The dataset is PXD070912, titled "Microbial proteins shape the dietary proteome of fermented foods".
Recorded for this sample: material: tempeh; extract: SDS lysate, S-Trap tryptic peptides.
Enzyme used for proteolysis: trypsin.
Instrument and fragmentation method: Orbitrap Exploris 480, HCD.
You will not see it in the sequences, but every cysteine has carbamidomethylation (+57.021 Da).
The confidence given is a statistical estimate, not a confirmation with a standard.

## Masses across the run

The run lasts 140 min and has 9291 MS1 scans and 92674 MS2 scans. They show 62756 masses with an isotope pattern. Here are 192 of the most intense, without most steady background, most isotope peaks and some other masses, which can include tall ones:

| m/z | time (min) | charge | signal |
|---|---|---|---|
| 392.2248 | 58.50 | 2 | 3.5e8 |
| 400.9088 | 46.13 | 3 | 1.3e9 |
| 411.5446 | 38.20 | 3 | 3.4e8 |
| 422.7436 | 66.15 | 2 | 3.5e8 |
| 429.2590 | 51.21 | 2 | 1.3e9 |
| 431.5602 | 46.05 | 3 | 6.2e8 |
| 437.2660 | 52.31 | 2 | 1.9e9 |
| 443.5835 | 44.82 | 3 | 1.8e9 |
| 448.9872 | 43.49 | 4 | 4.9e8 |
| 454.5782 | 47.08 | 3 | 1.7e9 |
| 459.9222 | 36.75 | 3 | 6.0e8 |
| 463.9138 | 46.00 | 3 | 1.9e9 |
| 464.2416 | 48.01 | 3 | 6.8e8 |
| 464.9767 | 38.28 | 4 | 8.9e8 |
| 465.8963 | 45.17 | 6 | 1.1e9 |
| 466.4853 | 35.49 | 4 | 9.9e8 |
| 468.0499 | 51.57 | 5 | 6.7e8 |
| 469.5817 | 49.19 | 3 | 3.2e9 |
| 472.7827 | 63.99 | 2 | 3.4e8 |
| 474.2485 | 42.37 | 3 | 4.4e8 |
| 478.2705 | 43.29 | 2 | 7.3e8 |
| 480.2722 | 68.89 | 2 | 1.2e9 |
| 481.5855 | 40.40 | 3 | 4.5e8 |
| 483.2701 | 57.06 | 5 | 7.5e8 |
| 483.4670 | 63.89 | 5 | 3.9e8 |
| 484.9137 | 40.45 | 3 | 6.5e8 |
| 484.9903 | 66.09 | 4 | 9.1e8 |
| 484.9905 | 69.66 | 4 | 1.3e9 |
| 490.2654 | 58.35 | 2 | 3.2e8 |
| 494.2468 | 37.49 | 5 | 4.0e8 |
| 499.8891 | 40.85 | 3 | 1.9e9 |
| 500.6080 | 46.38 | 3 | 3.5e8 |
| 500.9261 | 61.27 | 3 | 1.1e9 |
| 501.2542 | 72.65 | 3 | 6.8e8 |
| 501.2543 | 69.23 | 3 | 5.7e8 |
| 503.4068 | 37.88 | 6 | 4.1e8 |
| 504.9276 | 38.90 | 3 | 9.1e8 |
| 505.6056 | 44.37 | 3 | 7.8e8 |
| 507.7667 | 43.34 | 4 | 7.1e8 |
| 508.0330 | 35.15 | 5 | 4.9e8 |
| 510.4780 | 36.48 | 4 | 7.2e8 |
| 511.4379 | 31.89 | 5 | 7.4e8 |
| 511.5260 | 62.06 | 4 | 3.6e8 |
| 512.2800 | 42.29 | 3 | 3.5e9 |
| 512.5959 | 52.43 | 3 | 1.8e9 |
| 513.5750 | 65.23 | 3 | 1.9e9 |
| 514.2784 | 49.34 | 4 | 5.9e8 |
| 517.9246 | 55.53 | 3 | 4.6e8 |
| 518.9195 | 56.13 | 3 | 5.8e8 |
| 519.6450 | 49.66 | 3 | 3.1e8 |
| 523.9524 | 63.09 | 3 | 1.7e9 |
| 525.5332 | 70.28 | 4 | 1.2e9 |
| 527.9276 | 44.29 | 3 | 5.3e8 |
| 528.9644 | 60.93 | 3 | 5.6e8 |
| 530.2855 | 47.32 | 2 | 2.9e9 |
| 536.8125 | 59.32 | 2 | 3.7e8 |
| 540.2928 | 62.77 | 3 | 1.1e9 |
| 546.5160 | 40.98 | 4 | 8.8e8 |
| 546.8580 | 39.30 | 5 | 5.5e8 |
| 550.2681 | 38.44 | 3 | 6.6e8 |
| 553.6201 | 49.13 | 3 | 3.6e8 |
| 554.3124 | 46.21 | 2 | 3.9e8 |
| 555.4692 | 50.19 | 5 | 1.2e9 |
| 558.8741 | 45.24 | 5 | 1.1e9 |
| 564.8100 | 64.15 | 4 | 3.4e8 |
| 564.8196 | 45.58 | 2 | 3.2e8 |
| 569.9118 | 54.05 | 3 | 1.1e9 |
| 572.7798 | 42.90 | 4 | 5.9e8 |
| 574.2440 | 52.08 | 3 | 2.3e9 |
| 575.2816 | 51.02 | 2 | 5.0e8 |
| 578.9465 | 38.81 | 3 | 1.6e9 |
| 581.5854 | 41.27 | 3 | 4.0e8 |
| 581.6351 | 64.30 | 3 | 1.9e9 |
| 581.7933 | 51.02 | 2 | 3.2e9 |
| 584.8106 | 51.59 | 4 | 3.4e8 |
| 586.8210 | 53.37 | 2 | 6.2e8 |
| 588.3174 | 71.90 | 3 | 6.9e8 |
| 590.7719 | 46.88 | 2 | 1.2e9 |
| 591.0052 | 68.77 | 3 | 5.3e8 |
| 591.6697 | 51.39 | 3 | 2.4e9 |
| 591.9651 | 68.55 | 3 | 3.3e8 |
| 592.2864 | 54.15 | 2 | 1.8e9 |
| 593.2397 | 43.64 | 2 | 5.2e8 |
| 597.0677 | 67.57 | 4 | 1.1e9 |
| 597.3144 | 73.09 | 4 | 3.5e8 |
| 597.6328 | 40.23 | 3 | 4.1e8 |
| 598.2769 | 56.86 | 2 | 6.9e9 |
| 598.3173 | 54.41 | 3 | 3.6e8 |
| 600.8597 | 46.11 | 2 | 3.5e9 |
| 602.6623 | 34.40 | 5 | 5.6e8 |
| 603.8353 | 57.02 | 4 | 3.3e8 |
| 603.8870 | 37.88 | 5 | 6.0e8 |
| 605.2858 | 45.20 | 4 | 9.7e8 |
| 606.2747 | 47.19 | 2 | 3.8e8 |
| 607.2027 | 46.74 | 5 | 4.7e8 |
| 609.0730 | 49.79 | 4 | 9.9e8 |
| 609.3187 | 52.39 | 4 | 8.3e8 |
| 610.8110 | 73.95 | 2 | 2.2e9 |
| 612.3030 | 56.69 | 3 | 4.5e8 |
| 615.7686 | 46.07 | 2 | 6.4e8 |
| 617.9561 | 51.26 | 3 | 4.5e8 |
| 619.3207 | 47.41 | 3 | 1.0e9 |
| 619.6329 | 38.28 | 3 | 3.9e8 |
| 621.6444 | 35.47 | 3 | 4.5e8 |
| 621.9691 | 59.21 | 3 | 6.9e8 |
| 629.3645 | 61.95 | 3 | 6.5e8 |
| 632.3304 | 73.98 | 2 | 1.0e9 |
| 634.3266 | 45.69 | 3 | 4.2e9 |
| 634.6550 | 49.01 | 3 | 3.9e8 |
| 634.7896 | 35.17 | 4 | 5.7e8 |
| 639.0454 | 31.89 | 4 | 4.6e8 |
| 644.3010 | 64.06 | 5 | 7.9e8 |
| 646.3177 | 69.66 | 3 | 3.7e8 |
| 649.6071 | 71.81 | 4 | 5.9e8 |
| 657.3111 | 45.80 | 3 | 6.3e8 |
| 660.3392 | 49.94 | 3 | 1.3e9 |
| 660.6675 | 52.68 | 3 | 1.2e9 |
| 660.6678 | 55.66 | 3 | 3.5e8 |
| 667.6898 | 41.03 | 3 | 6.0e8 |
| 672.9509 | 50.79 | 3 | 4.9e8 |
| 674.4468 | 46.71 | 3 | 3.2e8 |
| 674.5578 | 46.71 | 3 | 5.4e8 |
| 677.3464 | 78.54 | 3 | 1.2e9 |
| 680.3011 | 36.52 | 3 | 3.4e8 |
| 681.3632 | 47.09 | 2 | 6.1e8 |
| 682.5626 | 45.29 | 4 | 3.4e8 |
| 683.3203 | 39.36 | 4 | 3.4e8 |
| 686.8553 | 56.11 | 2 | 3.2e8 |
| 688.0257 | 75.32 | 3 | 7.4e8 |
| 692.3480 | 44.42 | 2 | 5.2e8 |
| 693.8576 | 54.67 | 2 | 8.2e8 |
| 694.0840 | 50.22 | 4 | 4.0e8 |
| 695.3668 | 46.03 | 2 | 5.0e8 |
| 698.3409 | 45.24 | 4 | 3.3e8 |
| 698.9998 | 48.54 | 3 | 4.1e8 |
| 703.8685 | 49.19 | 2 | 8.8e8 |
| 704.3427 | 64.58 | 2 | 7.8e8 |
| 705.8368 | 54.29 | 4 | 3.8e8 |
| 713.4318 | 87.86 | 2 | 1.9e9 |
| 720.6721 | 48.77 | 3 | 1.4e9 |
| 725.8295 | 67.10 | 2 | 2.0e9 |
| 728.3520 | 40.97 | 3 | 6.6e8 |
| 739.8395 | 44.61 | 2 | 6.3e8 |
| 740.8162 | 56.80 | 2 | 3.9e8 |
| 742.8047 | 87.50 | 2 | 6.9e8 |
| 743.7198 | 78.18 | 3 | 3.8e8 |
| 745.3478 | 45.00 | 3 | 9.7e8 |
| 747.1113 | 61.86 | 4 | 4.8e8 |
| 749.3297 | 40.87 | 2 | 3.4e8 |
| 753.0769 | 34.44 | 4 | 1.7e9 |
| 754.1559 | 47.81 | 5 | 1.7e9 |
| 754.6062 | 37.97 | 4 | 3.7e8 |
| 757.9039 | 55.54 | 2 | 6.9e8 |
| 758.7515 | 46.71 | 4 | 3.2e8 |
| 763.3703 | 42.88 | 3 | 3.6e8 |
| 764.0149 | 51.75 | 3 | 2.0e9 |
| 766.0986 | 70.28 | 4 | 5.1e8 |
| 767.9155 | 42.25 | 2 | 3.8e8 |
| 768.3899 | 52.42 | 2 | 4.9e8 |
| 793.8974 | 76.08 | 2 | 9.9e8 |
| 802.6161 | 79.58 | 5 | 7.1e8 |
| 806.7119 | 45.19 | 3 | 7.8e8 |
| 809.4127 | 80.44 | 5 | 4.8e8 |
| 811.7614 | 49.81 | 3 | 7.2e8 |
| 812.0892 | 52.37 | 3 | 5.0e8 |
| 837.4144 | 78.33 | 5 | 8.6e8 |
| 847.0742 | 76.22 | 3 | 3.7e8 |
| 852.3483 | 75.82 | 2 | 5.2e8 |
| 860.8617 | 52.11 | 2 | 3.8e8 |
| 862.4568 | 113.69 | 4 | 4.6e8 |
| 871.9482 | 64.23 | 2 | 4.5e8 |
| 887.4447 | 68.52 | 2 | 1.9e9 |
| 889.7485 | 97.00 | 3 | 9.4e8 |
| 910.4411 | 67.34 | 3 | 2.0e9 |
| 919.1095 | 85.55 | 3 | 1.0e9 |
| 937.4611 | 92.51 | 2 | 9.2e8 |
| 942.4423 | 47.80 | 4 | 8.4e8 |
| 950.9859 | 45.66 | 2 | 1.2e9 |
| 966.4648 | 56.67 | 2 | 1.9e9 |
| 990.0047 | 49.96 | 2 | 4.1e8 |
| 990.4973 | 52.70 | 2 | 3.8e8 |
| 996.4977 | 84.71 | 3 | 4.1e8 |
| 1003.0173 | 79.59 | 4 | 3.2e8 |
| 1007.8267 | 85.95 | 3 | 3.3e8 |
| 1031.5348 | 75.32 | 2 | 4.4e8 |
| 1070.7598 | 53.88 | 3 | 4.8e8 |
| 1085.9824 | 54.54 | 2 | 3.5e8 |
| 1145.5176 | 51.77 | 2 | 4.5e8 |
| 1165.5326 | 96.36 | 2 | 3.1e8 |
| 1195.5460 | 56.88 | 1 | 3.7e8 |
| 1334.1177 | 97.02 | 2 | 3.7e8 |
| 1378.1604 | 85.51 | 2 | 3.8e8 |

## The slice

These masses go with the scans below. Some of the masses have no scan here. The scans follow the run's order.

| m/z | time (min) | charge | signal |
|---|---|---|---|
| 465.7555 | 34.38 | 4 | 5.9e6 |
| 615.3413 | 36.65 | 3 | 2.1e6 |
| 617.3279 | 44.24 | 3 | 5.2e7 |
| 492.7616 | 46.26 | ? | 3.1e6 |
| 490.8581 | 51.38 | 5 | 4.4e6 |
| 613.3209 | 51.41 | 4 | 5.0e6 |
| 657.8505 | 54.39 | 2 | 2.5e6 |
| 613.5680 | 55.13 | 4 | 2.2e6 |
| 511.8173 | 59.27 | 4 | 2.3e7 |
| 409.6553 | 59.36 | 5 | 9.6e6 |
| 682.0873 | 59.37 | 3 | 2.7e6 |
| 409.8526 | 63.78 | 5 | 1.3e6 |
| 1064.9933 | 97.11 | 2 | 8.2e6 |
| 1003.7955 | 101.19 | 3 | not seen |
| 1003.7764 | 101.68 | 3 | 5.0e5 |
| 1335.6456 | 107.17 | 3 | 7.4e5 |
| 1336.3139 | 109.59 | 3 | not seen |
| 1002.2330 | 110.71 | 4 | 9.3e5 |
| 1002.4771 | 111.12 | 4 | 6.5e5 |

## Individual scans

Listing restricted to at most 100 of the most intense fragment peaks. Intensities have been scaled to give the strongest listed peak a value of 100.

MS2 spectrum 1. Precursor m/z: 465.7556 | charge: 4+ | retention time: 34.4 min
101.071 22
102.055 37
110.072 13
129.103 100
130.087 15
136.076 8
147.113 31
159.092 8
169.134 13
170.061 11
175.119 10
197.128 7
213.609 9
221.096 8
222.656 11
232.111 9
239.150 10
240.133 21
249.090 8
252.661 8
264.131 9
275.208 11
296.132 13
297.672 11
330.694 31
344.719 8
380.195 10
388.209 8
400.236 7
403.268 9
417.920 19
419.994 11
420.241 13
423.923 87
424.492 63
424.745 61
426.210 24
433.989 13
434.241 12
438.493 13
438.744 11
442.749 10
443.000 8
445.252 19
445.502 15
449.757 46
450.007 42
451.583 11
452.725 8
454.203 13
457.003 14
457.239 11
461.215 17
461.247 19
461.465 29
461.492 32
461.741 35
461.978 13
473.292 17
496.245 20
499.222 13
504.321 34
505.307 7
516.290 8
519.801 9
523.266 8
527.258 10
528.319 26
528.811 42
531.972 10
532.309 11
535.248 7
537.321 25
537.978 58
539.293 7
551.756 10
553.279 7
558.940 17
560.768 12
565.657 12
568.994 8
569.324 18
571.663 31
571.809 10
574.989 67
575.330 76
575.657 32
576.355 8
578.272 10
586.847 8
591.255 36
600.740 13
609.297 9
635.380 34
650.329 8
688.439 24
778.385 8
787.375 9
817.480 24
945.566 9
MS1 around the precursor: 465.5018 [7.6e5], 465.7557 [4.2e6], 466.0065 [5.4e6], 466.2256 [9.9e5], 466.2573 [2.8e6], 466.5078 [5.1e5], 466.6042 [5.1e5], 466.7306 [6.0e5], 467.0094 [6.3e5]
Peak assignments: [(147.113, "y1 +K"), (275.208, "y2 +K"), (403.268, "y3 +Q"), (504.321, "y4 +T"), (252.661, "y4^2"), (688.439, "y6 +LA"), (344.719, "y6^2"), (817.480, "y7 +E"), (945.566, "y8 +K"), (473.292, "y8^2"), (537.321, "y9^2 +Q"), (586.847, "y10^2 +V"), (635.380, "y11^2 +P"), (423.923, "y11^3"), (537.978, "y14^3 +ARD"), (571.663, "y15^3 +T"), (249.090, "b2 +M[Oxidation]T"), (591.255, "b5 +ARD"), (296.132, "b5^2"), (787.375, "b7 +PV"), (129.103, "y1-H2O"), (130.087, "y1-NH3"), (400.236, "y7-H2O^2"), (528.319, "y9-H2O^2"), (528.811, "y9-NH3^2"), (527.258, "b5-CH4SO"), (578.272, "b10-NH3^2"), (221.096, "a2"), (449.757, "precursor-CH4SO^4"), (101.071, "immonium Q"), (102.055, "immonium E"), (450.007, "precursor-CH4SO^4 isotope")]
ID: M[Oxidation]TARDPVQKELATQKK, 0.99

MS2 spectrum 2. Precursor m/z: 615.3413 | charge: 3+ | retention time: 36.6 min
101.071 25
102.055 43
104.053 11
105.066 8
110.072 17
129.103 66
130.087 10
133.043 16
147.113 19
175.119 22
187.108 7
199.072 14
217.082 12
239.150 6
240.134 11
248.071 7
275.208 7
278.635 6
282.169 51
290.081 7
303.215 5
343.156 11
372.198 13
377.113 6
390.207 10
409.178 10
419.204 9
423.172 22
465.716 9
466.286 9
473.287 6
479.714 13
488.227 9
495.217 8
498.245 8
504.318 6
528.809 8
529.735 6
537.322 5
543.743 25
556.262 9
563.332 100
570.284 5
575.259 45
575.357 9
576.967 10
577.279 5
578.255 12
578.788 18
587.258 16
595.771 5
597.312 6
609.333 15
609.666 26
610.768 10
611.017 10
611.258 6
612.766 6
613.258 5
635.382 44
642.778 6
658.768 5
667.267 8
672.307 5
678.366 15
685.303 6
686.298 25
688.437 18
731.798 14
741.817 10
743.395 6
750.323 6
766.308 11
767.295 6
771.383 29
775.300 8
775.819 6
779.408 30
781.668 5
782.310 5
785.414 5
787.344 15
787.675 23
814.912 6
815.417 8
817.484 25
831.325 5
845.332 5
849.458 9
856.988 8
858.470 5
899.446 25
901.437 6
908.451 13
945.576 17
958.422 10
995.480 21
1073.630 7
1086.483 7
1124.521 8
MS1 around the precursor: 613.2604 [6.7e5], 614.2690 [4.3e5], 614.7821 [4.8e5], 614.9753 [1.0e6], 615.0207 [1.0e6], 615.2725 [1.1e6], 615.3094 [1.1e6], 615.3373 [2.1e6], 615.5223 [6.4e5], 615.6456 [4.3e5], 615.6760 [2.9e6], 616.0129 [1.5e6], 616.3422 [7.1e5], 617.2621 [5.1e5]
Compared with scan 1, this peptide measures about 15.99 Da lighter. Shared peaks include that scan's y2, y4, y6, y7, y8, y8^2, y9^2 and y11^2. Moved by the same mass: scan 1's b5 to 575.259, b7 to 771.383.
Peak assignments: [(147.113, "y1 +K"), (275.208, "y2 +K"), (504.318, "y4 +TQ"), (575.357, "y5 +A"), (688.437, "y6 +L"), (817.484, "y7 +E"), (945.576, "y8 +K"), (473.287, "y8^2"), (1073.630, "y9 +Q"), (537.322, "y9^2"), (635.382, "y11^2 +PV"), (856.988, "y15^2"), (575.259, "b5"), (672.307, "b6 +P"), (771.383, "b7 +V"), (899.446, "b8 +Q"), (578.788, "b10^2 +KE"), (785.414, "b14^2"), (849.458, "b15^2 +K"), (129.103, "y1-H2O"), (130.087, "y1-NH3"), (528.809, "y9-NH3^2"), (570.284, "b10-NH3^2"), (609.333, "precursor-H2O^3"), (609.666, "precursor-NH3^3"), (101.071, "immonium Q"), (102.055, "immonium E"), (104.053, "immonium M")]
ID: MTARDPVQKELATQKK, 0.99

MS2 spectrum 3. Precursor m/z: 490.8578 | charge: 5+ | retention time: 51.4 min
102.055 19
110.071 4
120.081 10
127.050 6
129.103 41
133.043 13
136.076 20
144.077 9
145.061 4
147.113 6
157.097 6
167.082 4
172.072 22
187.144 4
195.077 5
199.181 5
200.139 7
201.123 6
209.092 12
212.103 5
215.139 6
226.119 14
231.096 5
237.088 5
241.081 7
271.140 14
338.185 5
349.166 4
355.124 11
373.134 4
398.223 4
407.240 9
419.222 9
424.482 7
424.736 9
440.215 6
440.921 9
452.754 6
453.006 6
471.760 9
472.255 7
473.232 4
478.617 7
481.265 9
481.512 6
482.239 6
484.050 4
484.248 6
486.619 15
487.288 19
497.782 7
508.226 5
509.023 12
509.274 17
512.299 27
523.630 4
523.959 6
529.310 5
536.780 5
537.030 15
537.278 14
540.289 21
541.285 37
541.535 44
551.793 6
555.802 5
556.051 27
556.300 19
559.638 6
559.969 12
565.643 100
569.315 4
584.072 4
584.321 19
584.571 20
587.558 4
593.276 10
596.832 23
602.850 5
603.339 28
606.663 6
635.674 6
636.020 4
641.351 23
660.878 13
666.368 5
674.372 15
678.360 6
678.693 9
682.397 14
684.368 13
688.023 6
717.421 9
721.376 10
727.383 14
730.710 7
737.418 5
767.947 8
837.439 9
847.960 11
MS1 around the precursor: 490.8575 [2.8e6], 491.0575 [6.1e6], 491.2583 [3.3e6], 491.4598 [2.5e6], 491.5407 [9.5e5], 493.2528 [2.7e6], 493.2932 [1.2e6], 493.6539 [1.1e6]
Peak assignments: [(407.240, "y7^2"), (471.760, "y8^2 +E"), (540.289, "y9^2 +H"), (596.832, "y10^2 +L"), (398.223, "y10^3"), (660.878, "y11^2 +K"), (440.921, "y11^3"), (717.421, "y12^2 +L"), (478.617, "y12^3"), (767.947, "y13^2 +T"), (512.299, "y13^3"), (847.960, "y14^2 +C"), (565.643, "y14^3"), (603.339, "y15^3 +I"), (641.351, "y16^3 +N"), (684.368, "y17^3 +E"), (727.383, "y18^3 +E"), (172.072, "b2 +NG"), (271.140, "b3 +V"), (569.315, "y5-NH3"), (682.397, "y6-NH3"), (144.077, "a2"), (355.124, "EEN-H2O internal"), (373.134, "EEN internal"), (102.055, "immonium E"), (110.071, "immonium H"), (133.043, "immonium C(cam)")]
ID: NGVEENICTLKLHENIARPSR, 0.99

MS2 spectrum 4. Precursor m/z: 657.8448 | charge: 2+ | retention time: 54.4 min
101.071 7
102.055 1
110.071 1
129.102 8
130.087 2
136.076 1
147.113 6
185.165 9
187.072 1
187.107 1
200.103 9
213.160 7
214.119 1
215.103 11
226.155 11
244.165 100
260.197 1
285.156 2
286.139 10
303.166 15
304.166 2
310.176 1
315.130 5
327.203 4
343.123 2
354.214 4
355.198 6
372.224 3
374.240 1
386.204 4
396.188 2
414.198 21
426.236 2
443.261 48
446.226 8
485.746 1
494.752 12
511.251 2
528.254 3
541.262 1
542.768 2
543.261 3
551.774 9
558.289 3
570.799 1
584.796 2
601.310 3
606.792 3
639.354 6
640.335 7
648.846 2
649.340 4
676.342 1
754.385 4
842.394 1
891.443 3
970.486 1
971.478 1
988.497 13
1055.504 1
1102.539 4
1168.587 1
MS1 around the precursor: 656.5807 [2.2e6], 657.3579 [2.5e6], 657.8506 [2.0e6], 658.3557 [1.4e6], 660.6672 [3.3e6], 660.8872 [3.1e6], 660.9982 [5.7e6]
Peak assignments: [(147.113, "y1 +K"), (260.197, "y2 +L"), (374.240, "y3 +N"), (639.354, "y5 +HQ"), (754.385, "y6 +D"), (891.443, "y7 +H"), (446.226, "y7^2"), (988.497, "y8 +P"), (494.752, "y8^2"), (1102.539, "y9 +N"), (551.774, "y9^2"), (601.310, "y10^2 +V"), (213.160, "b2 +LV"), (327.203, "b3 +N"), (676.342, "b6 +PHD"), (1055.504, "b9 +HQN"), (528.254, "b9^2"), (1168.587, "b10 +L"), (584.796, "b10^2"), (129.102, "y1-H2O"), (130.087, "y1-NH3"), (970.486, "y8-H2O"), (971.478, "y8-NH3"), (485.746, "y8-H2O^2"), (542.768, "y9-H2O^2"), (543.261, "y9-NH3^2"), (310.176, "b3-NH3"), (185.165, "a2"), (648.846, "precursor-H2O^2"), (649.340, "precursor-NH3^2"), (101.071, "immonium Q"), (110.071, "immonium H")]
ID: LVNPHDHQNLK, 0.90

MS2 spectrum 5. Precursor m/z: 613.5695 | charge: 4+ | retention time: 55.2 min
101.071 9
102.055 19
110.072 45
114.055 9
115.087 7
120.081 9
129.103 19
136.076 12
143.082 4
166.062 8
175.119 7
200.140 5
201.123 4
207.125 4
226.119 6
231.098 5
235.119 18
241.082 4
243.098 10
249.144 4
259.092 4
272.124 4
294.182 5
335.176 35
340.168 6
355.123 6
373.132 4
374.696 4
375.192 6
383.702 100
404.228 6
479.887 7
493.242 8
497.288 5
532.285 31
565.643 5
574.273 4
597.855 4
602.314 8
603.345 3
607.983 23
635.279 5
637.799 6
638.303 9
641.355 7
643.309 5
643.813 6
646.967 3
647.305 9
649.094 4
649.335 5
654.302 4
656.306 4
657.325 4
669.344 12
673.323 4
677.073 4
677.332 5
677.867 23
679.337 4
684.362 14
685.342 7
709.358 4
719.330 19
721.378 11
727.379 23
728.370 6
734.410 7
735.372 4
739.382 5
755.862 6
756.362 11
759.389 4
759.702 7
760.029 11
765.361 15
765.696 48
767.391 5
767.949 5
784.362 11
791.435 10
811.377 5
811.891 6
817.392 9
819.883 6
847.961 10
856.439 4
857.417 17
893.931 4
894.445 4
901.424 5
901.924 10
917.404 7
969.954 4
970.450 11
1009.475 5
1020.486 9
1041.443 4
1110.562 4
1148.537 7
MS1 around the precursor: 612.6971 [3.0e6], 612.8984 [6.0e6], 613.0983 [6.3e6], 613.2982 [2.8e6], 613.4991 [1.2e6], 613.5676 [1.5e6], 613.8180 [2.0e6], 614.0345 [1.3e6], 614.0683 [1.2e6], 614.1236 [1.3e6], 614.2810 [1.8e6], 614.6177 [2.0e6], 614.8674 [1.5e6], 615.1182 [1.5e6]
Peak assignments: [(175.119, "y1 +R"), (767.949, "y13^2"), (847.961, "y14^2 +C"), (565.643, "y14^3"), (603.345, "y15^3 +I"), (641.355, "y16^3 +N"), (684.362, "y17^3 +E"), (727.379, "y18^3 +E"), (272.124, "b3 +N[Deamidated]GV"), (819.883, "b14^2"), (759.702, "b20^3"), (497.288, "y4-H2O"), (811.377, "b14-NH3^2"), (102.055, "immonium E"), (110.072, "immonium H"), (760.029, "b20^3 isotope")]
ID: N[Deamidated]GVEENICTLKLHENIARPSR, 0.25 / something unlisted, 0.75

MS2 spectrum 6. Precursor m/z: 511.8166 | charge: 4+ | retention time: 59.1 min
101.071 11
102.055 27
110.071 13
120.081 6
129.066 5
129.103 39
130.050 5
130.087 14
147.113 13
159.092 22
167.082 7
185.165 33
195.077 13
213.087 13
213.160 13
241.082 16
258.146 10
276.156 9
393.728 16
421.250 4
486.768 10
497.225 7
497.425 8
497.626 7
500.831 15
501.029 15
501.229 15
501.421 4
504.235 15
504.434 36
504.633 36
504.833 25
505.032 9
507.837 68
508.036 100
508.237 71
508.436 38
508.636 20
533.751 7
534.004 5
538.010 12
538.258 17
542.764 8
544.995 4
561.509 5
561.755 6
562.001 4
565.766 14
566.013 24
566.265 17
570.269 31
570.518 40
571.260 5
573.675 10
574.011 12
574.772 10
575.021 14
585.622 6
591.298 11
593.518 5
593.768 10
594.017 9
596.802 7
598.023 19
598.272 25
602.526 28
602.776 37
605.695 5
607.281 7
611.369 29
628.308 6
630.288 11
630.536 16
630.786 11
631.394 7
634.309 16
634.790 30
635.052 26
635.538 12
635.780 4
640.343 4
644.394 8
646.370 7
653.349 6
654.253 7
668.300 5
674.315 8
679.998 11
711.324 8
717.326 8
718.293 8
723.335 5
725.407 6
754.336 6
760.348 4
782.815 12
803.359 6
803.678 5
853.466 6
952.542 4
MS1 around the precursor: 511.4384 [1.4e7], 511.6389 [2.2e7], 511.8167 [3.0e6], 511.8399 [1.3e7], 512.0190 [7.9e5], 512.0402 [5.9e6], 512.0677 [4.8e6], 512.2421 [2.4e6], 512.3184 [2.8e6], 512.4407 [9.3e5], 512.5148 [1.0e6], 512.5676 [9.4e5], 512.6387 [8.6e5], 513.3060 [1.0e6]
Peak assignments: [(725.407, "y5"), (853.466, "y6 +Q"), (952.542, "y7 +V"), (421.250, "y10^3 +PLV"), (573.675, "y14^3"), (611.369, "y15^3 +L"), (644.394, "y16^3 +V"), (213.160, "b2 +LV"), (575.021, "b15^3"), (185.165, "a2"), (101.071, "immonium Q"), (120.081, "immonium F"), (574.011, "y14^3 isotope")]
ID: LVLSKNKPLVVQFQKFR, 0.90

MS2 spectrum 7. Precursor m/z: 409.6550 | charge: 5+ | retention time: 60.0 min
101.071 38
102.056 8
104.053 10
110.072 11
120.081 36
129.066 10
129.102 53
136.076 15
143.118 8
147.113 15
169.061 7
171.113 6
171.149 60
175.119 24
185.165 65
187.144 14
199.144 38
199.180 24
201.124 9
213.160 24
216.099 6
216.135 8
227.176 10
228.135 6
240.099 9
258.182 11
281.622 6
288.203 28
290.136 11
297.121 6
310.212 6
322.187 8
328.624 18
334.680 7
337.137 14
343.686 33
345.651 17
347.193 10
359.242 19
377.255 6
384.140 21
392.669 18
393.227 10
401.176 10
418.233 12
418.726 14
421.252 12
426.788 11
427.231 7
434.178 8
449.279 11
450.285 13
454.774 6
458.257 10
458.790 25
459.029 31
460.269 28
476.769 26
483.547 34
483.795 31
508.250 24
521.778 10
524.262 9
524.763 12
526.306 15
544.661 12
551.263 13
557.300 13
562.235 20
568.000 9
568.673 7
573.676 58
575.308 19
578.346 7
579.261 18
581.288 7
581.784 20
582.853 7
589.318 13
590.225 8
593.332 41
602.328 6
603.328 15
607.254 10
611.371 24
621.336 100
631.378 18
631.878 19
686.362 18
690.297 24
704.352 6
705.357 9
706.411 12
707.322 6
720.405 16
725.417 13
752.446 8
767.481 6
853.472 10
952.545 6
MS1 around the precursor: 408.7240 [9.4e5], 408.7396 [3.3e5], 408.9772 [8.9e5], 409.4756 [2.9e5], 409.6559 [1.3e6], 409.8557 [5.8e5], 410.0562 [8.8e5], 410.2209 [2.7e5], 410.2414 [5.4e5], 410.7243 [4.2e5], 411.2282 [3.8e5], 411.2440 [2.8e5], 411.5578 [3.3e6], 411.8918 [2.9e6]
Same neutral mass as scan 6, at another charge. Shared peaks include that scan's b2, y5, y6, y7, y10^3, y14^3 and y15^3.
Peak assignments: [(175.119, "y1 +R"), (322.187, "y2 +F"), (450.285, "y3 +K"), (578.346, "y4 +Q"), (725.417, "y5 +F"), (853.472, "y6 +Q"), (427.231, "y6^2"), (952.545, "y7 +V"), (476.769, "y7^2"), (526.306, "y8^2 +V"), (582.853, "y9^2 +L"), (631.378, "y10^2 +P"), (421.252, "y10^3"), (752.446, "y12^2 +NK"), (544.661, "y13^3 +K"), (573.676, "y14^3 +S"), (611.371, "y15^3 +L"), (213.160, "b2 +LV"), (418.726, "y6-NH3^2"), (185.165, "a2"), (310.212, "PLV internal"), (101.071, "immonium Q"), (120.081, "immonium F"), (631.878, "y10^2 isotope")]
ID: LVLSKNKPLVVQFQKFR, 0.99

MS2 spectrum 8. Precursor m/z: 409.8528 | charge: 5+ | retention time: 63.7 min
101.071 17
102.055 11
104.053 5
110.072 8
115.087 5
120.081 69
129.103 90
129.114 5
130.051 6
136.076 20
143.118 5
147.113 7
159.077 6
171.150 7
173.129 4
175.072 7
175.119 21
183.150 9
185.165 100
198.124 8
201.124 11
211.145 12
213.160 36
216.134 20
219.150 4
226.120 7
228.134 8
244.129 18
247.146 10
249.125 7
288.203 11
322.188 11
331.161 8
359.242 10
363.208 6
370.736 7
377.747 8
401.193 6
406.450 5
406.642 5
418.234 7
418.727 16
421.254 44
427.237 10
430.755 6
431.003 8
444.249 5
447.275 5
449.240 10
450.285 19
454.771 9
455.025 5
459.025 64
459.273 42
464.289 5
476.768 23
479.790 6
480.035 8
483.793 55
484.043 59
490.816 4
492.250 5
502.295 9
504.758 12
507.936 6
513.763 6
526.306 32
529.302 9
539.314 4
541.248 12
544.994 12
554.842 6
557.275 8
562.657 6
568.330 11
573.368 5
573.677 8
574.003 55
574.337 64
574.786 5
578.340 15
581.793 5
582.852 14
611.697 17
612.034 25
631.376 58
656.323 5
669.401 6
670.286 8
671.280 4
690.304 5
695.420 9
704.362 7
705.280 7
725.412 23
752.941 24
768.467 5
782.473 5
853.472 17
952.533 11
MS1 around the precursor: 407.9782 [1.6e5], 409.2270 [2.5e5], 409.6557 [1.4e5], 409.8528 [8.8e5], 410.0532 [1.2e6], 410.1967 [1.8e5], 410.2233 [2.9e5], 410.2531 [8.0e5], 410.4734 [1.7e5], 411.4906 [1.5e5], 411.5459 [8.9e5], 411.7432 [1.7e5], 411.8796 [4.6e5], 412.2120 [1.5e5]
Compared with scan 7, this peptide measures about 0.99 Da heavier. Recurring here: that scan's y6, y6^2, y7, y7^2, y8^2, y9^2, y10^2 and y10^3. Moved by the same mass, divided by the ion's charge: that scan's y12^2 to 752.941, y13^3 to 544.994, y14^3 to 574.003, y15^3 to 611.697.
Peak assignments: [(175.119, "y1 +R"), (322.188, "y2 +F"), (450.285, "y3 +K"), (578.340, "y4 +Q"), (725.412, "y5 +F"), (363.208, "y5^2"), (853.472, "y6 +Q"), (427.237, "y6^2"), (952.533, "y7 +V"), (476.768, "y7^2"), (526.306, "y8^2 +V"), (582.852, "y9^2 +L"), (631.376, "y10^2 +P"), (421.254, "y10^3"), (695.420, "y11^2 +K"), (752.941, "y12^2 +N[Deamidated]"), (502.295, "y12^3"), (544.994, "y13^3 +K"), (574.003, "y14^3 +S"), (611.697, "y15^3 +L"), (213.160, "b2 +LV"), (418.727, "y6-NH3^2"), (574.337, "y9-NH3^2"), (185.165, "a2"), (406.450, "precursor-NH3^5"), (173.129, "LS-CO internal"), (183.150, "PL-CO internal"), (198.124, "SK-H2O internal"), (201.124, "LS internal"), (211.145, "PL internal"), (216.134, "SK internal"), (228.134, "VQ internal"), (244.129, "KN[Deamidated] internal"), (331.161, "SKN[Deamidated] internal"), (444.249, "LSKN[Deamidated] internal"), (101.071, "immonium Q"), (120.081, "immonium F"), (129.114, "immonium R"), (612.034, "y15^3 isotope")]
ID: LVLSKN[Deamidated]KPLVVQFQKFR, 0.90

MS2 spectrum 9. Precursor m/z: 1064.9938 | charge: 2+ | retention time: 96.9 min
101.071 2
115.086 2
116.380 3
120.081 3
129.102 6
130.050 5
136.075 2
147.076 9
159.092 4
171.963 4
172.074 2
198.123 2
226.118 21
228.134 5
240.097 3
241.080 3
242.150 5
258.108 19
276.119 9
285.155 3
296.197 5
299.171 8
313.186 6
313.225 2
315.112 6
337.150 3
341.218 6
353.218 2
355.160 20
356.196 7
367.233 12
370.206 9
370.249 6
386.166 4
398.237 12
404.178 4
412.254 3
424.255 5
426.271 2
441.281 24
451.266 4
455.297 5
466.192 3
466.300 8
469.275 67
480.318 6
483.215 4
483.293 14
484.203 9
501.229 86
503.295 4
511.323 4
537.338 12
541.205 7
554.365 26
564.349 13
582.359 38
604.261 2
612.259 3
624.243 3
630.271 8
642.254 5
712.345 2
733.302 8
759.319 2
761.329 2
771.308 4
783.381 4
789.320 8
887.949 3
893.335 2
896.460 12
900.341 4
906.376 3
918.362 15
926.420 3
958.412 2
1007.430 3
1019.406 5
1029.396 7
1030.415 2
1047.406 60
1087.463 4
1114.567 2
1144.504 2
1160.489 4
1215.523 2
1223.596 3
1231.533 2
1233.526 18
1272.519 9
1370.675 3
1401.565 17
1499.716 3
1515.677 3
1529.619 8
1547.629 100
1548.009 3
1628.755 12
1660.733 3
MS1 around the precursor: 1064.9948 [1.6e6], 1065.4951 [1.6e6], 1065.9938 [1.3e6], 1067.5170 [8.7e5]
Peak assignments: [(147.076, "y1 +Q"), (276.119, "y2 +E"), (404.178, "y3 +Q"), (501.229, "y4 +P"), (630.271, "y5 +E"), (759.319, "y6 +E"), (906.376, "y7 +F"), (1007.430, "y8 +T"), (1233.526, "y10 +PE"), (1547.629, "y13 +PGC"), (242.150, "b3 +GAL"), (299.171, "b4 +G"), (398.237, "b5 +V"), (469.275, "b6 +A"), (582.359, "b7 +I"), (896.460, "b10 +PGC"), (1223.596, "b13 +PET"), (1370.675, "b14 +F"), (1499.716, "b15 +E"), (1628.755, "b16 +E"), (130.050, "y1-NH3"), (258.108, "y2-H2O"), (386.166, "y3-H2O"), (483.215, "y4-H2O"), (484.203, "y4-NH3"), (612.259, "y5-H2O"), (1215.523, "y10-H2O"), (1529.619, "y13-H2O"), (451.266, "b6-H2O"), (564.349, "b7-H2O"), (101.071, "a2"), (441.281, "a6"), (554.365, "a7"), (198.123, "PQ-CO internal"), (226.118, "PQ internal"), (228.134, "GVA internal"), (315.112, "PGC internal"), (337.150, "EPQ-H2O internal"), (341.218, "ALGV internal"), (355.160, "EPQ internal"), (541.205, "PGCPE internal"), (604.261, "PETFE internal"), (642.254, "PGCPET internal"), (733.302, "PETFEE internal"), (120.081, "immonium F")]
ID: GALGVAIPGCPETFEEPQEQ, 0.99

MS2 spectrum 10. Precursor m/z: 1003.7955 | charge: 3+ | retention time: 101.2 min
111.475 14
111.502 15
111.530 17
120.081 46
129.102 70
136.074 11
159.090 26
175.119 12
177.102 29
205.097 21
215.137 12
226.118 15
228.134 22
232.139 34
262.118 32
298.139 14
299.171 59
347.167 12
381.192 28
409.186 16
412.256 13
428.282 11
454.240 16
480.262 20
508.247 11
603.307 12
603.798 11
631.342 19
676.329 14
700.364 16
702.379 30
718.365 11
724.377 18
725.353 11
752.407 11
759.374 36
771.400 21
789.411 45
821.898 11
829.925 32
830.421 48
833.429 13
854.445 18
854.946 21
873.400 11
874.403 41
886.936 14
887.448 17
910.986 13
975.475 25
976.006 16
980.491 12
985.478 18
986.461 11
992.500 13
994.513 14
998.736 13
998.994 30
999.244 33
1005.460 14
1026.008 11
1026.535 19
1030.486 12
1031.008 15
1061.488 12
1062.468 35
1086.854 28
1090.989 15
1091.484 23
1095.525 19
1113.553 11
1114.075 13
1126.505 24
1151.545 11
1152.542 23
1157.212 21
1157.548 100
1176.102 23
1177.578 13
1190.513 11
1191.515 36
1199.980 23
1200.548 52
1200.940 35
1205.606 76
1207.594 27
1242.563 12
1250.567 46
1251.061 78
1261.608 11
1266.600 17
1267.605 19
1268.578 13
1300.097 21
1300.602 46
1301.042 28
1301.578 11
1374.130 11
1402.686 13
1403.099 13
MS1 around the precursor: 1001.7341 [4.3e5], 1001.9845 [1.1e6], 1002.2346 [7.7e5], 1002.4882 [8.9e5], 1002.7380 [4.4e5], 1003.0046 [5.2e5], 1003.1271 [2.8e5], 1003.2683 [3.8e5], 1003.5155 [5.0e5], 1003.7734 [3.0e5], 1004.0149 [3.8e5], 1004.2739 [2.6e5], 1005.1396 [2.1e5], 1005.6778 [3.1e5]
Peak assignments: [(175.119, "y1 +R"), (232.139, "y2 +G"), (347.167, "y3 +D"), (759.374, "y7"), (873.400, "y8 +N"), (1061.488, "y10 +GM"), (1190.513, "y11 +E"), (1091.484, "y20^2"), (1200.548, "y22^2 +FA"), (1251.061, "y23^2 +T"), (1300.602, "y24^2 +V"), (1374.130, "y25^2 +F"), (205.097, "b2 +GF"), (262.118, "b3 +G"), (409.186, "b4 +F"), (508.247, "b5 +V"), (1157.548, "b11"), (986.461, "y9-H2O"), (874.403, "y16-NH3^2"), (1191.515, "y22-H2O^2"), (1242.563, "y23-NH3^2"), (177.102, "a2"), (381.192, "a4"), (480.262, "a5"), (120.081, "immonium F")]
ID: GFGFVTFASENSM[Oxidation]KDAIEGMNGQNLDGR with an M+1 precursor, 0.65 / GFGFVTFASENSM[Oxidation]KDAIEGMN[Deamidated]GQNLDGR, 0.25
The extra dalton could be deamidation or an isotope peak.

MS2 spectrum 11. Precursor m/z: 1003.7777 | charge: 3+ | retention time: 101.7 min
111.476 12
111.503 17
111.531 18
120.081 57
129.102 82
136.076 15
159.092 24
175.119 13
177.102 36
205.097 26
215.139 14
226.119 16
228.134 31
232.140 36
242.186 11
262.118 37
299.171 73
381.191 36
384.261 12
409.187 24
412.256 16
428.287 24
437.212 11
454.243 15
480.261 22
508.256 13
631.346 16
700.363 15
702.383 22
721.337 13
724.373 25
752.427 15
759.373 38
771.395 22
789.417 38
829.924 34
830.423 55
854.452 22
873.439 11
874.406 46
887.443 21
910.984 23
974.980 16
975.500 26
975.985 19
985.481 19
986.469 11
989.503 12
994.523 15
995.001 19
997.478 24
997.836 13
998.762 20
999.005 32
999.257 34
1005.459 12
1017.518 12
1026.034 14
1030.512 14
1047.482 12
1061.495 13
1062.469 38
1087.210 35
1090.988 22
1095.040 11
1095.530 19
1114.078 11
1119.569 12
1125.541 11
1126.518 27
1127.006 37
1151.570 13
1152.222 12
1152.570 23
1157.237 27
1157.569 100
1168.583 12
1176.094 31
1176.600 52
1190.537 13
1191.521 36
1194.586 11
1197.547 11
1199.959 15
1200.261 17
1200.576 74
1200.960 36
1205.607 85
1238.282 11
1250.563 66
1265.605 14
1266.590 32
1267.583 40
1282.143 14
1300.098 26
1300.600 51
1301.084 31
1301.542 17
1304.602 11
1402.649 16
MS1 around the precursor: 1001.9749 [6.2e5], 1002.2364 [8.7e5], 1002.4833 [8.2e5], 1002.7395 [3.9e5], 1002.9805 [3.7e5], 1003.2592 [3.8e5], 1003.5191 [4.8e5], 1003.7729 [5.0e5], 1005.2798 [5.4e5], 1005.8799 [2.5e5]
Peak assignments: [(175.119, "y1 +R"), (232.140, "y2 +G"), (759.373, "y7"), (874.406, "y8 +N[Deamidated]"), (1005.459, "y9 +M"), (1062.469, "y10 +G"), (1191.521, "y11 +E"), (1304.602, "y12 +I"), (1301.084, "y24^2"), (205.097, "b2 +GF"), (262.118, "b3 +G"), (409.187, "b4 +F"), (508.256, "b5 +V"), (177.102, "a2"), (381.191, "a4"), (480.261, "a5"), (120.081, "immonium F")]
ID: GFGFVTFASENSM[Oxidation]KDAIEGMN[Deamidated]GQNLDGR, 0.90

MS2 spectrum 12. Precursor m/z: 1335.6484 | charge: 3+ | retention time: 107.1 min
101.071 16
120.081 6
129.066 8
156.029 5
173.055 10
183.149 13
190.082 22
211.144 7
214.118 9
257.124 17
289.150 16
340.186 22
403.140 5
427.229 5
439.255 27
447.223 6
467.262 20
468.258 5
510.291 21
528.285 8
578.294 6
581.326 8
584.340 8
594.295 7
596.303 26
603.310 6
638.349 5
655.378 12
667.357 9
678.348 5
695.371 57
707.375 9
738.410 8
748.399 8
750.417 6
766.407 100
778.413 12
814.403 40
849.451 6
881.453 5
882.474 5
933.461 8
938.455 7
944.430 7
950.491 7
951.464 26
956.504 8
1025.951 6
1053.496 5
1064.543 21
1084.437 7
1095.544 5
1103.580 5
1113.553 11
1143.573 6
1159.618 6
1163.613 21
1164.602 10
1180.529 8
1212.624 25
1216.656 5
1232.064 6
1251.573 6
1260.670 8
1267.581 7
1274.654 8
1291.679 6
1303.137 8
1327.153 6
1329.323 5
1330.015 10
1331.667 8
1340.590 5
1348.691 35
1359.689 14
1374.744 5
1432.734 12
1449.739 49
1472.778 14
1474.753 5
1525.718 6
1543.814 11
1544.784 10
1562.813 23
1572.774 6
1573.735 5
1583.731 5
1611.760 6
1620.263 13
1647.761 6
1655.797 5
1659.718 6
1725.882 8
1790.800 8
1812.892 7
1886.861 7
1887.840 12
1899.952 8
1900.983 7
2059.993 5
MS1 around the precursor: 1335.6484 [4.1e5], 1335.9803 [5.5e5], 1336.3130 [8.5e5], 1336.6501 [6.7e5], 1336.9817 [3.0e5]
Peak assignments: [(190.082, "y2 +NG"), (289.150, "y3 +V"), (603.310, "y7"), (814.403, "y9 +PN"), (951.464, "y10 +H"), (1064.543, "y11 +L"), (1163.613, "y12 +V"), (1291.679, "y13 +Q"), (1348.691, "y14 +G"), (1449.739, "y15 +T"), (1562.813, "y16 +I"), (1725.882, "y17 +Y"), (1899.952, "y19 +SS"), (2059.993, "y20 +C"), (1620.263, "y30^2"), (129.066, "b2 +AG"), (257.124, "b3 +Q"), (467.262, "b5 +PI"), (596.303, "b6 +E"), (695.371, "b7 +V"), (766.407, "b8 +A"), (950.491, "b10 +PS"), (1113.553, "b11 +Y"), (1212.624, "b12 +V"), (1359.689, "b13 +F"), (1472.778, "b14 +L"), (1543.814, "b15 +A"), (173.055, "y2-NH3"), (1274.654, "y13-NH3"), (1331.667, "y14-NH3"), (1611.760, "y30-NH3^2"), (578.294, "b6-H2O"), (678.348, "b7-NH3"), (748.399, "b8-H2O"), (933.461, "b10-NH3"), (1095.544, "b11-H2O"), (101.071, "a2"), (738.410, "a8"), (183.149, "PI-CO internal"), (211.144, "PI internal"), (214.118, "VN internal"), (340.186, "PIE internal"), (403.140, "CNQ internal"), (439.255, "PIEV internal"), (447.223, "PSYV internal"), (510.291, "PIEVA internal"), (594.295, "PSYVF internal"), (707.375, "PSYVFL internal"), (120.081, "immonium F")]
ID: AGQPIEVAPSYVFLACNQCSSYITGQVLHPNGGTVVNG, 0.99

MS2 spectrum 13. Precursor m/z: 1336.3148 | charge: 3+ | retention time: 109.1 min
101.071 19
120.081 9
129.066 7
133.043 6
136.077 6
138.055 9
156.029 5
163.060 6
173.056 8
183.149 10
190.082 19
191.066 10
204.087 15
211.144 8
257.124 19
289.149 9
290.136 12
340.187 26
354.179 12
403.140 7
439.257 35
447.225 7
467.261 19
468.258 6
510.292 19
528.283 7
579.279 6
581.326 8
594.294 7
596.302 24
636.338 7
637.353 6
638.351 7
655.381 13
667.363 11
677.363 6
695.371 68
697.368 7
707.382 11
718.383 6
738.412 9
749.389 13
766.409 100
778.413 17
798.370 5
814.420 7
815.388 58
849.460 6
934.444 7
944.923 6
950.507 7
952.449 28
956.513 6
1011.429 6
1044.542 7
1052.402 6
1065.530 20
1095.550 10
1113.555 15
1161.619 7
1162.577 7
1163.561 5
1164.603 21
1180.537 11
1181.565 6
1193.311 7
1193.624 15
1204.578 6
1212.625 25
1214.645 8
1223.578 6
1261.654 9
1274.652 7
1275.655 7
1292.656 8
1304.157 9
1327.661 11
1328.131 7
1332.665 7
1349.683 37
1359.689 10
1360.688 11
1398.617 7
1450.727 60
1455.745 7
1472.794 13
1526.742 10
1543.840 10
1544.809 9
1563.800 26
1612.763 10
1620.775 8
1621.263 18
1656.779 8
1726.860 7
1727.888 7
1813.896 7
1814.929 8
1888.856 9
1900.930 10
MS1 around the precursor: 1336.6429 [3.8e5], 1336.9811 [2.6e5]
Peak assignments: [(190.082, "y2 +NG"), (289.149, "y3 +V"), (815.388, "y9"), (952.449, "y10 +H"), (1065.530, "y11 +L"), (1164.603, "y12 +V"), (1292.656, "y13 +Q"), (1349.683, "y14 +G"), (1450.727, "y15 +T"), (1563.800, "y16 +I"), (1726.860, "y17 +Y"), (1813.896, "y18 +S"), (1900.930, "y19 +S"), (1620.775, "y30^2"), (129.066, "b2 +AG"), (257.124, "b3 +Q"), (354.179, "b4 +P"), (467.261, "b5 +I"), (596.302, "b6 +E"), (695.371, "b7 +V"), (766.409, "b8 +A"), (950.507, "b10 +PS"), (1113.555, "b11 +Y"), (1212.625, "b12 +V"), (1359.689, "b13 +F"), (1472.794, "b14 +L"), (173.056, "y2-NH3"), (528.283, "y6-H2O"), (798.370, "y9-NH3"), (934.444, "y10-H2O"), (1274.652, "y13-H2O"), (1332.665, "y14-NH3"), (579.279, "b6-NH3"), (677.363, "b7-H2O"), (749.389, "b8-NH3"), (1095.550, "b11-H2O"), (1455.745, "b14-NH3"), (101.071, "a2"), (738.412, "a8"), (183.149, "PI-CO internal"), (211.144, "PI internal"), (340.187, "PIE internal"), (403.140, "CNQ internal"), (439.257, "PIEV internal"), (447.225, "PSYV internal"), (510.292, "PIEVA internal"), (594.294, "PSYVF internal"), (120.081, "immonium F"), (133.043, "immonium C(cam)"), (136.077, "immonium Y"), (1275.655, "y13-H2O isotope"), (1360.688, "b13 isotope"), (1621.263, "y30^2 isotope")]
ID: AGQPIEVAPSYVFLACNQCSSYITGQVLHPN[Deamidated]GGTVVNG with an M+1 precursor, 0.65 / AGQPIEVAPSYVFLACN[Deamidated]QCSSYITGQVLHPN[Deamidated]GGTVVNG, 0.15 / something unlisted, 0.20
The extra dalton could be deamidation or an isotope peak.

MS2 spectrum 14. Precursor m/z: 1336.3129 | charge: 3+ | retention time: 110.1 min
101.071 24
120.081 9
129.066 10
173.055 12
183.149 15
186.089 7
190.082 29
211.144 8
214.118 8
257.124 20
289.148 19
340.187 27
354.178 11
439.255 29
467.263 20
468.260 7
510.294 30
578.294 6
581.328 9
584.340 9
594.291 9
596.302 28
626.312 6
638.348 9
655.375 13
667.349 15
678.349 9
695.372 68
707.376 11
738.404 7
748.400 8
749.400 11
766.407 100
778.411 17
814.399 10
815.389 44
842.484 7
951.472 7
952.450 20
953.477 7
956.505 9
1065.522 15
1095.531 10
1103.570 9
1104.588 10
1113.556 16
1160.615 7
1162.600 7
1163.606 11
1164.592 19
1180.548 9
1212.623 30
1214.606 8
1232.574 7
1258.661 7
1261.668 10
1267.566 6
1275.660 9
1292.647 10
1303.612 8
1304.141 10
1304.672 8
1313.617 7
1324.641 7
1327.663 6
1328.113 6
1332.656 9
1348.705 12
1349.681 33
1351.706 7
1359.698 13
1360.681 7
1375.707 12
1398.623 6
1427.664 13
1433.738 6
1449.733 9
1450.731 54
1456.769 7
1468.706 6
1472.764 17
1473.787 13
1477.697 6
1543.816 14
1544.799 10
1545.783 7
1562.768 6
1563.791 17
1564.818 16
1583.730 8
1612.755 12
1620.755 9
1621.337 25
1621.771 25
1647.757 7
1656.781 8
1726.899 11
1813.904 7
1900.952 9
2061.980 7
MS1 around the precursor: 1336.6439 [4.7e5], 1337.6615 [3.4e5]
Peak assignments: [(190.082, "y2 +NG"), (289.148, "y3 +V"), (815.389, "y9"), (952.450, "y10 +H"), (1065.522, "y11 +L"), (1164.592, "y12 +V"), (1292.647, "y13 +Q"), (1349.681, "y14 +G"), (1450.731, "y15 +T"), (1563.791, "y16 +I"), (1726.899, "y17 +Y"), (1813.904, "y18 +S"), (1900.952, "y19 +S"), (1267.566, "y24^2"), (1620.755, "y30^2"), (129.066, "b2 +AG"), (257.124, "b3 +Q"), (354.178, "b4 +P"), (467.263, "b5 +I"), (596.302, "b6 +E"), (695.372, "b7 +V"), (766.407, "b8 +A"), (1113.556, "b11 +PSY"), (1212.623, "b12 +V"), (1359.698, "b13 +F"), (1472.764, "b14 +L"), (1543.816, "b15 +A"), (173.055, "y2-NH3"), (1332.656, "y14-NH3"), (1545.783, "y16-H2O"), (1647.757, "y31-NH3^2"), (578.294, "b6-H2O"), (678.349, "b7-NH3"), (748.400, "b8-H2O"), (1095.531, "b11-H2O"), (101.071, "a2"), (183.149, "PI-CO internal"), (186.089, "GQ internal"), (211.144, "PI internal"), (214.118, "VN internal"), (340.187, "PIE internal"), (439.255, "PIEV internal"), (510.294, "PIEVA internal"), (594.291, "PSYVF internal"), (707.376, "PSYVFL internal"), (120.081, "immonium F"), (749.400, "b8-H2O isotope")]
ID: AGQPIEVAPSYVFLACNQCSSYITGQVLHPN[Deamidated]GGTVVNG with an M+1 precursor, 0.90

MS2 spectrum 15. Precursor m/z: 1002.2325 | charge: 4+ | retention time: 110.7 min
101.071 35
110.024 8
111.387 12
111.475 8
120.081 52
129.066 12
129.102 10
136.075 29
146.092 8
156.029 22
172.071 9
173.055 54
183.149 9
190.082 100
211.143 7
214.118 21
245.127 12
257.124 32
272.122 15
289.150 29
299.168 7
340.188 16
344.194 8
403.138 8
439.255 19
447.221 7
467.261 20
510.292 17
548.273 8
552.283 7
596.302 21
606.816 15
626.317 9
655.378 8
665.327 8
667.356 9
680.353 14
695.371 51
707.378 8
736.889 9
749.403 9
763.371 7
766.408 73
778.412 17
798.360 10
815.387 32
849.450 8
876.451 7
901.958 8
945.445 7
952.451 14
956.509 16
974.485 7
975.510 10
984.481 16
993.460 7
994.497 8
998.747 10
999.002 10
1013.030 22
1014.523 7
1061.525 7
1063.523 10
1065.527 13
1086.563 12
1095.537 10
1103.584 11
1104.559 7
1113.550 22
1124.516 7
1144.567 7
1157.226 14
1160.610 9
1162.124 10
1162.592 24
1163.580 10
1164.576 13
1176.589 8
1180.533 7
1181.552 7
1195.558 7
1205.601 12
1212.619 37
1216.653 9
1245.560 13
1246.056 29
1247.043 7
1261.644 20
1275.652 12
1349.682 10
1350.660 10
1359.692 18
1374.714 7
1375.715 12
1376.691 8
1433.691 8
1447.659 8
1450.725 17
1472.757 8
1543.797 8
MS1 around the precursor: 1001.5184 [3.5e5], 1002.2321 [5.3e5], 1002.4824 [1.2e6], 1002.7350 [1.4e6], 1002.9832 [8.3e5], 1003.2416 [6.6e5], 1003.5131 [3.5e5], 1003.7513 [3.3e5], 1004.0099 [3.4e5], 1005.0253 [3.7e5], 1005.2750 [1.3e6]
Compared with scan 12, this peptide measures about 0.98 Da heavier. Shared peaks include scan 12's b7, b8, b11, b12, b13, b15, y2 and y3. Shifted by that mass: that scan's y9 to 815.387, y10 to 952.451, y11 to 1065.527, y14 to 1349.682, y15 to 1450.725.
Peak assignments: [(190.082, "y2 +NG"), (289.150, "y3 +V"), (815.387, "y9"), (952.451, "y10 +H"), (1065.527, "y11 +L"), (1349.682, "y14 +GQV"), (1450.725, "y15 +T"), (129.066, "b2 +AG"), (257.124, "b3 +Q"), (467.261, "b5 +PI"), (596.302, "b6 +E"), (695.371, "b7 +V"), (766.408, "b8 +A"), (1113.550, "b11 +PSY"), (1212.619, "b12 +V"), (1359.692, "b13 +F"), (1543.797, "b15 +LA"), (172.071, "y2-H2O"), (173.055, "y2-NH3"), (272.122, "y3-NH3"), (798.360, "y9-NH3"), (1433.691, "y15-NH3"), (1095.537, "b11-H2O"), (101.071, "a2"), (183.149, "PI-CO internal"), (211.143, "PI internal"), (214.118, "VN internal"), (340.188, "PIE internal"), (403.138, "CNQ internal"), (439.255, "PIEV internal"), (447.221, "PSYV internal"), (510.292, "PIEVA internal"), (707.378, "PSYVFL internal"), (120.081, "immonium F"), (136.075, "immonium Y")]
ID: AGQPIEVAPSYVFLACNQCSSYITGQVLHPN[Deamidated]GGTVVNG, 0.80 / something unlisted, 0.20

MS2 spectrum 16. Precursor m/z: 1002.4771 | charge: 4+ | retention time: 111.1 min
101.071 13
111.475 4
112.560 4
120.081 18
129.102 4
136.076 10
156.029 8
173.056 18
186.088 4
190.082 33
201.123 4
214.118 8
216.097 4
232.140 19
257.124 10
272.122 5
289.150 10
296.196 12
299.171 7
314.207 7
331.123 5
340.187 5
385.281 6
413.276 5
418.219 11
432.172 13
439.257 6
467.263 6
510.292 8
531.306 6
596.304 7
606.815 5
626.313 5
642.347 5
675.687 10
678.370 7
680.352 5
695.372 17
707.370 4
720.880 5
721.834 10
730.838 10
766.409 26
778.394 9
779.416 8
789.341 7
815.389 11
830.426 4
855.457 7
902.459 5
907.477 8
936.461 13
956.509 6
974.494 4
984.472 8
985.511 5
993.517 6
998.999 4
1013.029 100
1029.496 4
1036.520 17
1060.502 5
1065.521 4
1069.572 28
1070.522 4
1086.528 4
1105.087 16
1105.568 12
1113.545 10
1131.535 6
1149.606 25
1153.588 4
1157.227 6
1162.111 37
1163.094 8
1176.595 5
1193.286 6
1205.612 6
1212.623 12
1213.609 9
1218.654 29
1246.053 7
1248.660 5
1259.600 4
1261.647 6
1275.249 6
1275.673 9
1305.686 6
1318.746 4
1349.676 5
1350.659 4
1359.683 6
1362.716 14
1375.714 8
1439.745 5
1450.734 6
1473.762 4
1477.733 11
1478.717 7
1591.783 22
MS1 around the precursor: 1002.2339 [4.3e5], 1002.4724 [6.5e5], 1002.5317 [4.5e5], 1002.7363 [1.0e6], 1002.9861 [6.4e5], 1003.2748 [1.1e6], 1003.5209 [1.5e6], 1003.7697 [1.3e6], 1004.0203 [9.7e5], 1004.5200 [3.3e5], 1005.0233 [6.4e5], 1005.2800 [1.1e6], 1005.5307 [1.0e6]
Peak assignments: [(190.082, "y2 +NG"), (289.150, "y3 +V"), (815.389, "y9"), (1065.521, "y11 +LH"), (1349.676, "y14 +GQV"), (1450.734, "y15 +T"), (257.124, "b3 +AGQ"), (467.263, "b5 +PI"), (596.304, "b6 +E"), (695.372, "b7 +V"), (766.409, "b8 +A"), (1113.545, "b11 +PSY"), (1212.623, "b12 +V"), (1359.683, "b13 +F"), (173.056, "y2-NH3"), (272.122, "y3-NH3"), (101.071, "a2"), (216.097, "GGT internal"), (331.123, "N[Deamidated]GGT internal"), (340.187, "PIE internal"), (439.257, "PIEV internal"), (510.292, "PIEVA internal"), (120.081, "immonium F"), (136.076, "immonium Y")]
ID: AGQPIEVAPSYVFLACN[Deamidated]QCSSYITGQVLHPN[Deamidated]GGTVVNG, 0.45 / AGQPIEVAPSYVFLACNQCSSYITGQVLHPN[Deamidated]GGTVVNG with an M+1 precursor, 0.15 / AGQPIEVAPSYVFLACNQ[Deamidated]CSSYITGQVLHPN[Deamidated]GGTVVNG, 0.15 / something unlisted, 0.25

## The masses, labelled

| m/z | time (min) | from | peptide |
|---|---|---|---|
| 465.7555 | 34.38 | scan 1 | M[Oxidation]TARDPVQKELATQKK |
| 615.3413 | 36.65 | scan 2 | MTARDPVQKELATQKK |
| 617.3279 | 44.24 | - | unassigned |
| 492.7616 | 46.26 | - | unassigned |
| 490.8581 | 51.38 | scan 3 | NGVEENICTLKLHENIARPSR |
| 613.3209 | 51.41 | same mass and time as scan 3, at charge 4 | NGVEENICTLKLHENIARPSR |
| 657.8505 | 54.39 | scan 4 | LVNPHDHQNLK |
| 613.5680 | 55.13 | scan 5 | N[Deamidated]GVEENICTLKLHENIARPSR (only a guess) |
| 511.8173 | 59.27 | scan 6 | LVLSKNKPLVVQFQKFR |
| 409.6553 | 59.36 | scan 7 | LVLSKNKPLVVQFQKFR |
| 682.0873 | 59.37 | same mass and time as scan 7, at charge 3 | LVLSKNKPLVVQFQKFR |
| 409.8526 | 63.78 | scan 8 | LVLSKN[Deamidated]KPLVVQFQKFR |
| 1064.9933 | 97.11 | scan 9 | GALGVAIPGCPETFEEPQEQ |
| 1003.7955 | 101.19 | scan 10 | GFGFVTFASENSM[Oxidation]KDAIEGMNGQNLDGR with an M+1 precursor (uncertain) |
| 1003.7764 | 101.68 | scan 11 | GFGFVTFASENSM[Oxidation]KDAIEGMN[Deamidated]GQNLDGR |
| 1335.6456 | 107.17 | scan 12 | AGQPIEVAPSYVFLACNQCSSYITGQVLHPNGGTVVNG |
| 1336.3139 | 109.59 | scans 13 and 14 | AGQPIEVAPSYVFLACNQCSSYITGQVLHPN[Deamidated]GGTVVNG with an M+1 precursor |
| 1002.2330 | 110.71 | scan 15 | AGQPIEVAPSYVFLACNQCSSYITGQVLHPN[Deamidated]GGTVVNG (uncertain) |
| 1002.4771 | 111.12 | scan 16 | AGQPIEVAPSYVFLACN[Deamidated]QCSSYITGQVLHPN[Deamidated]GGTVVNG (only a guess) |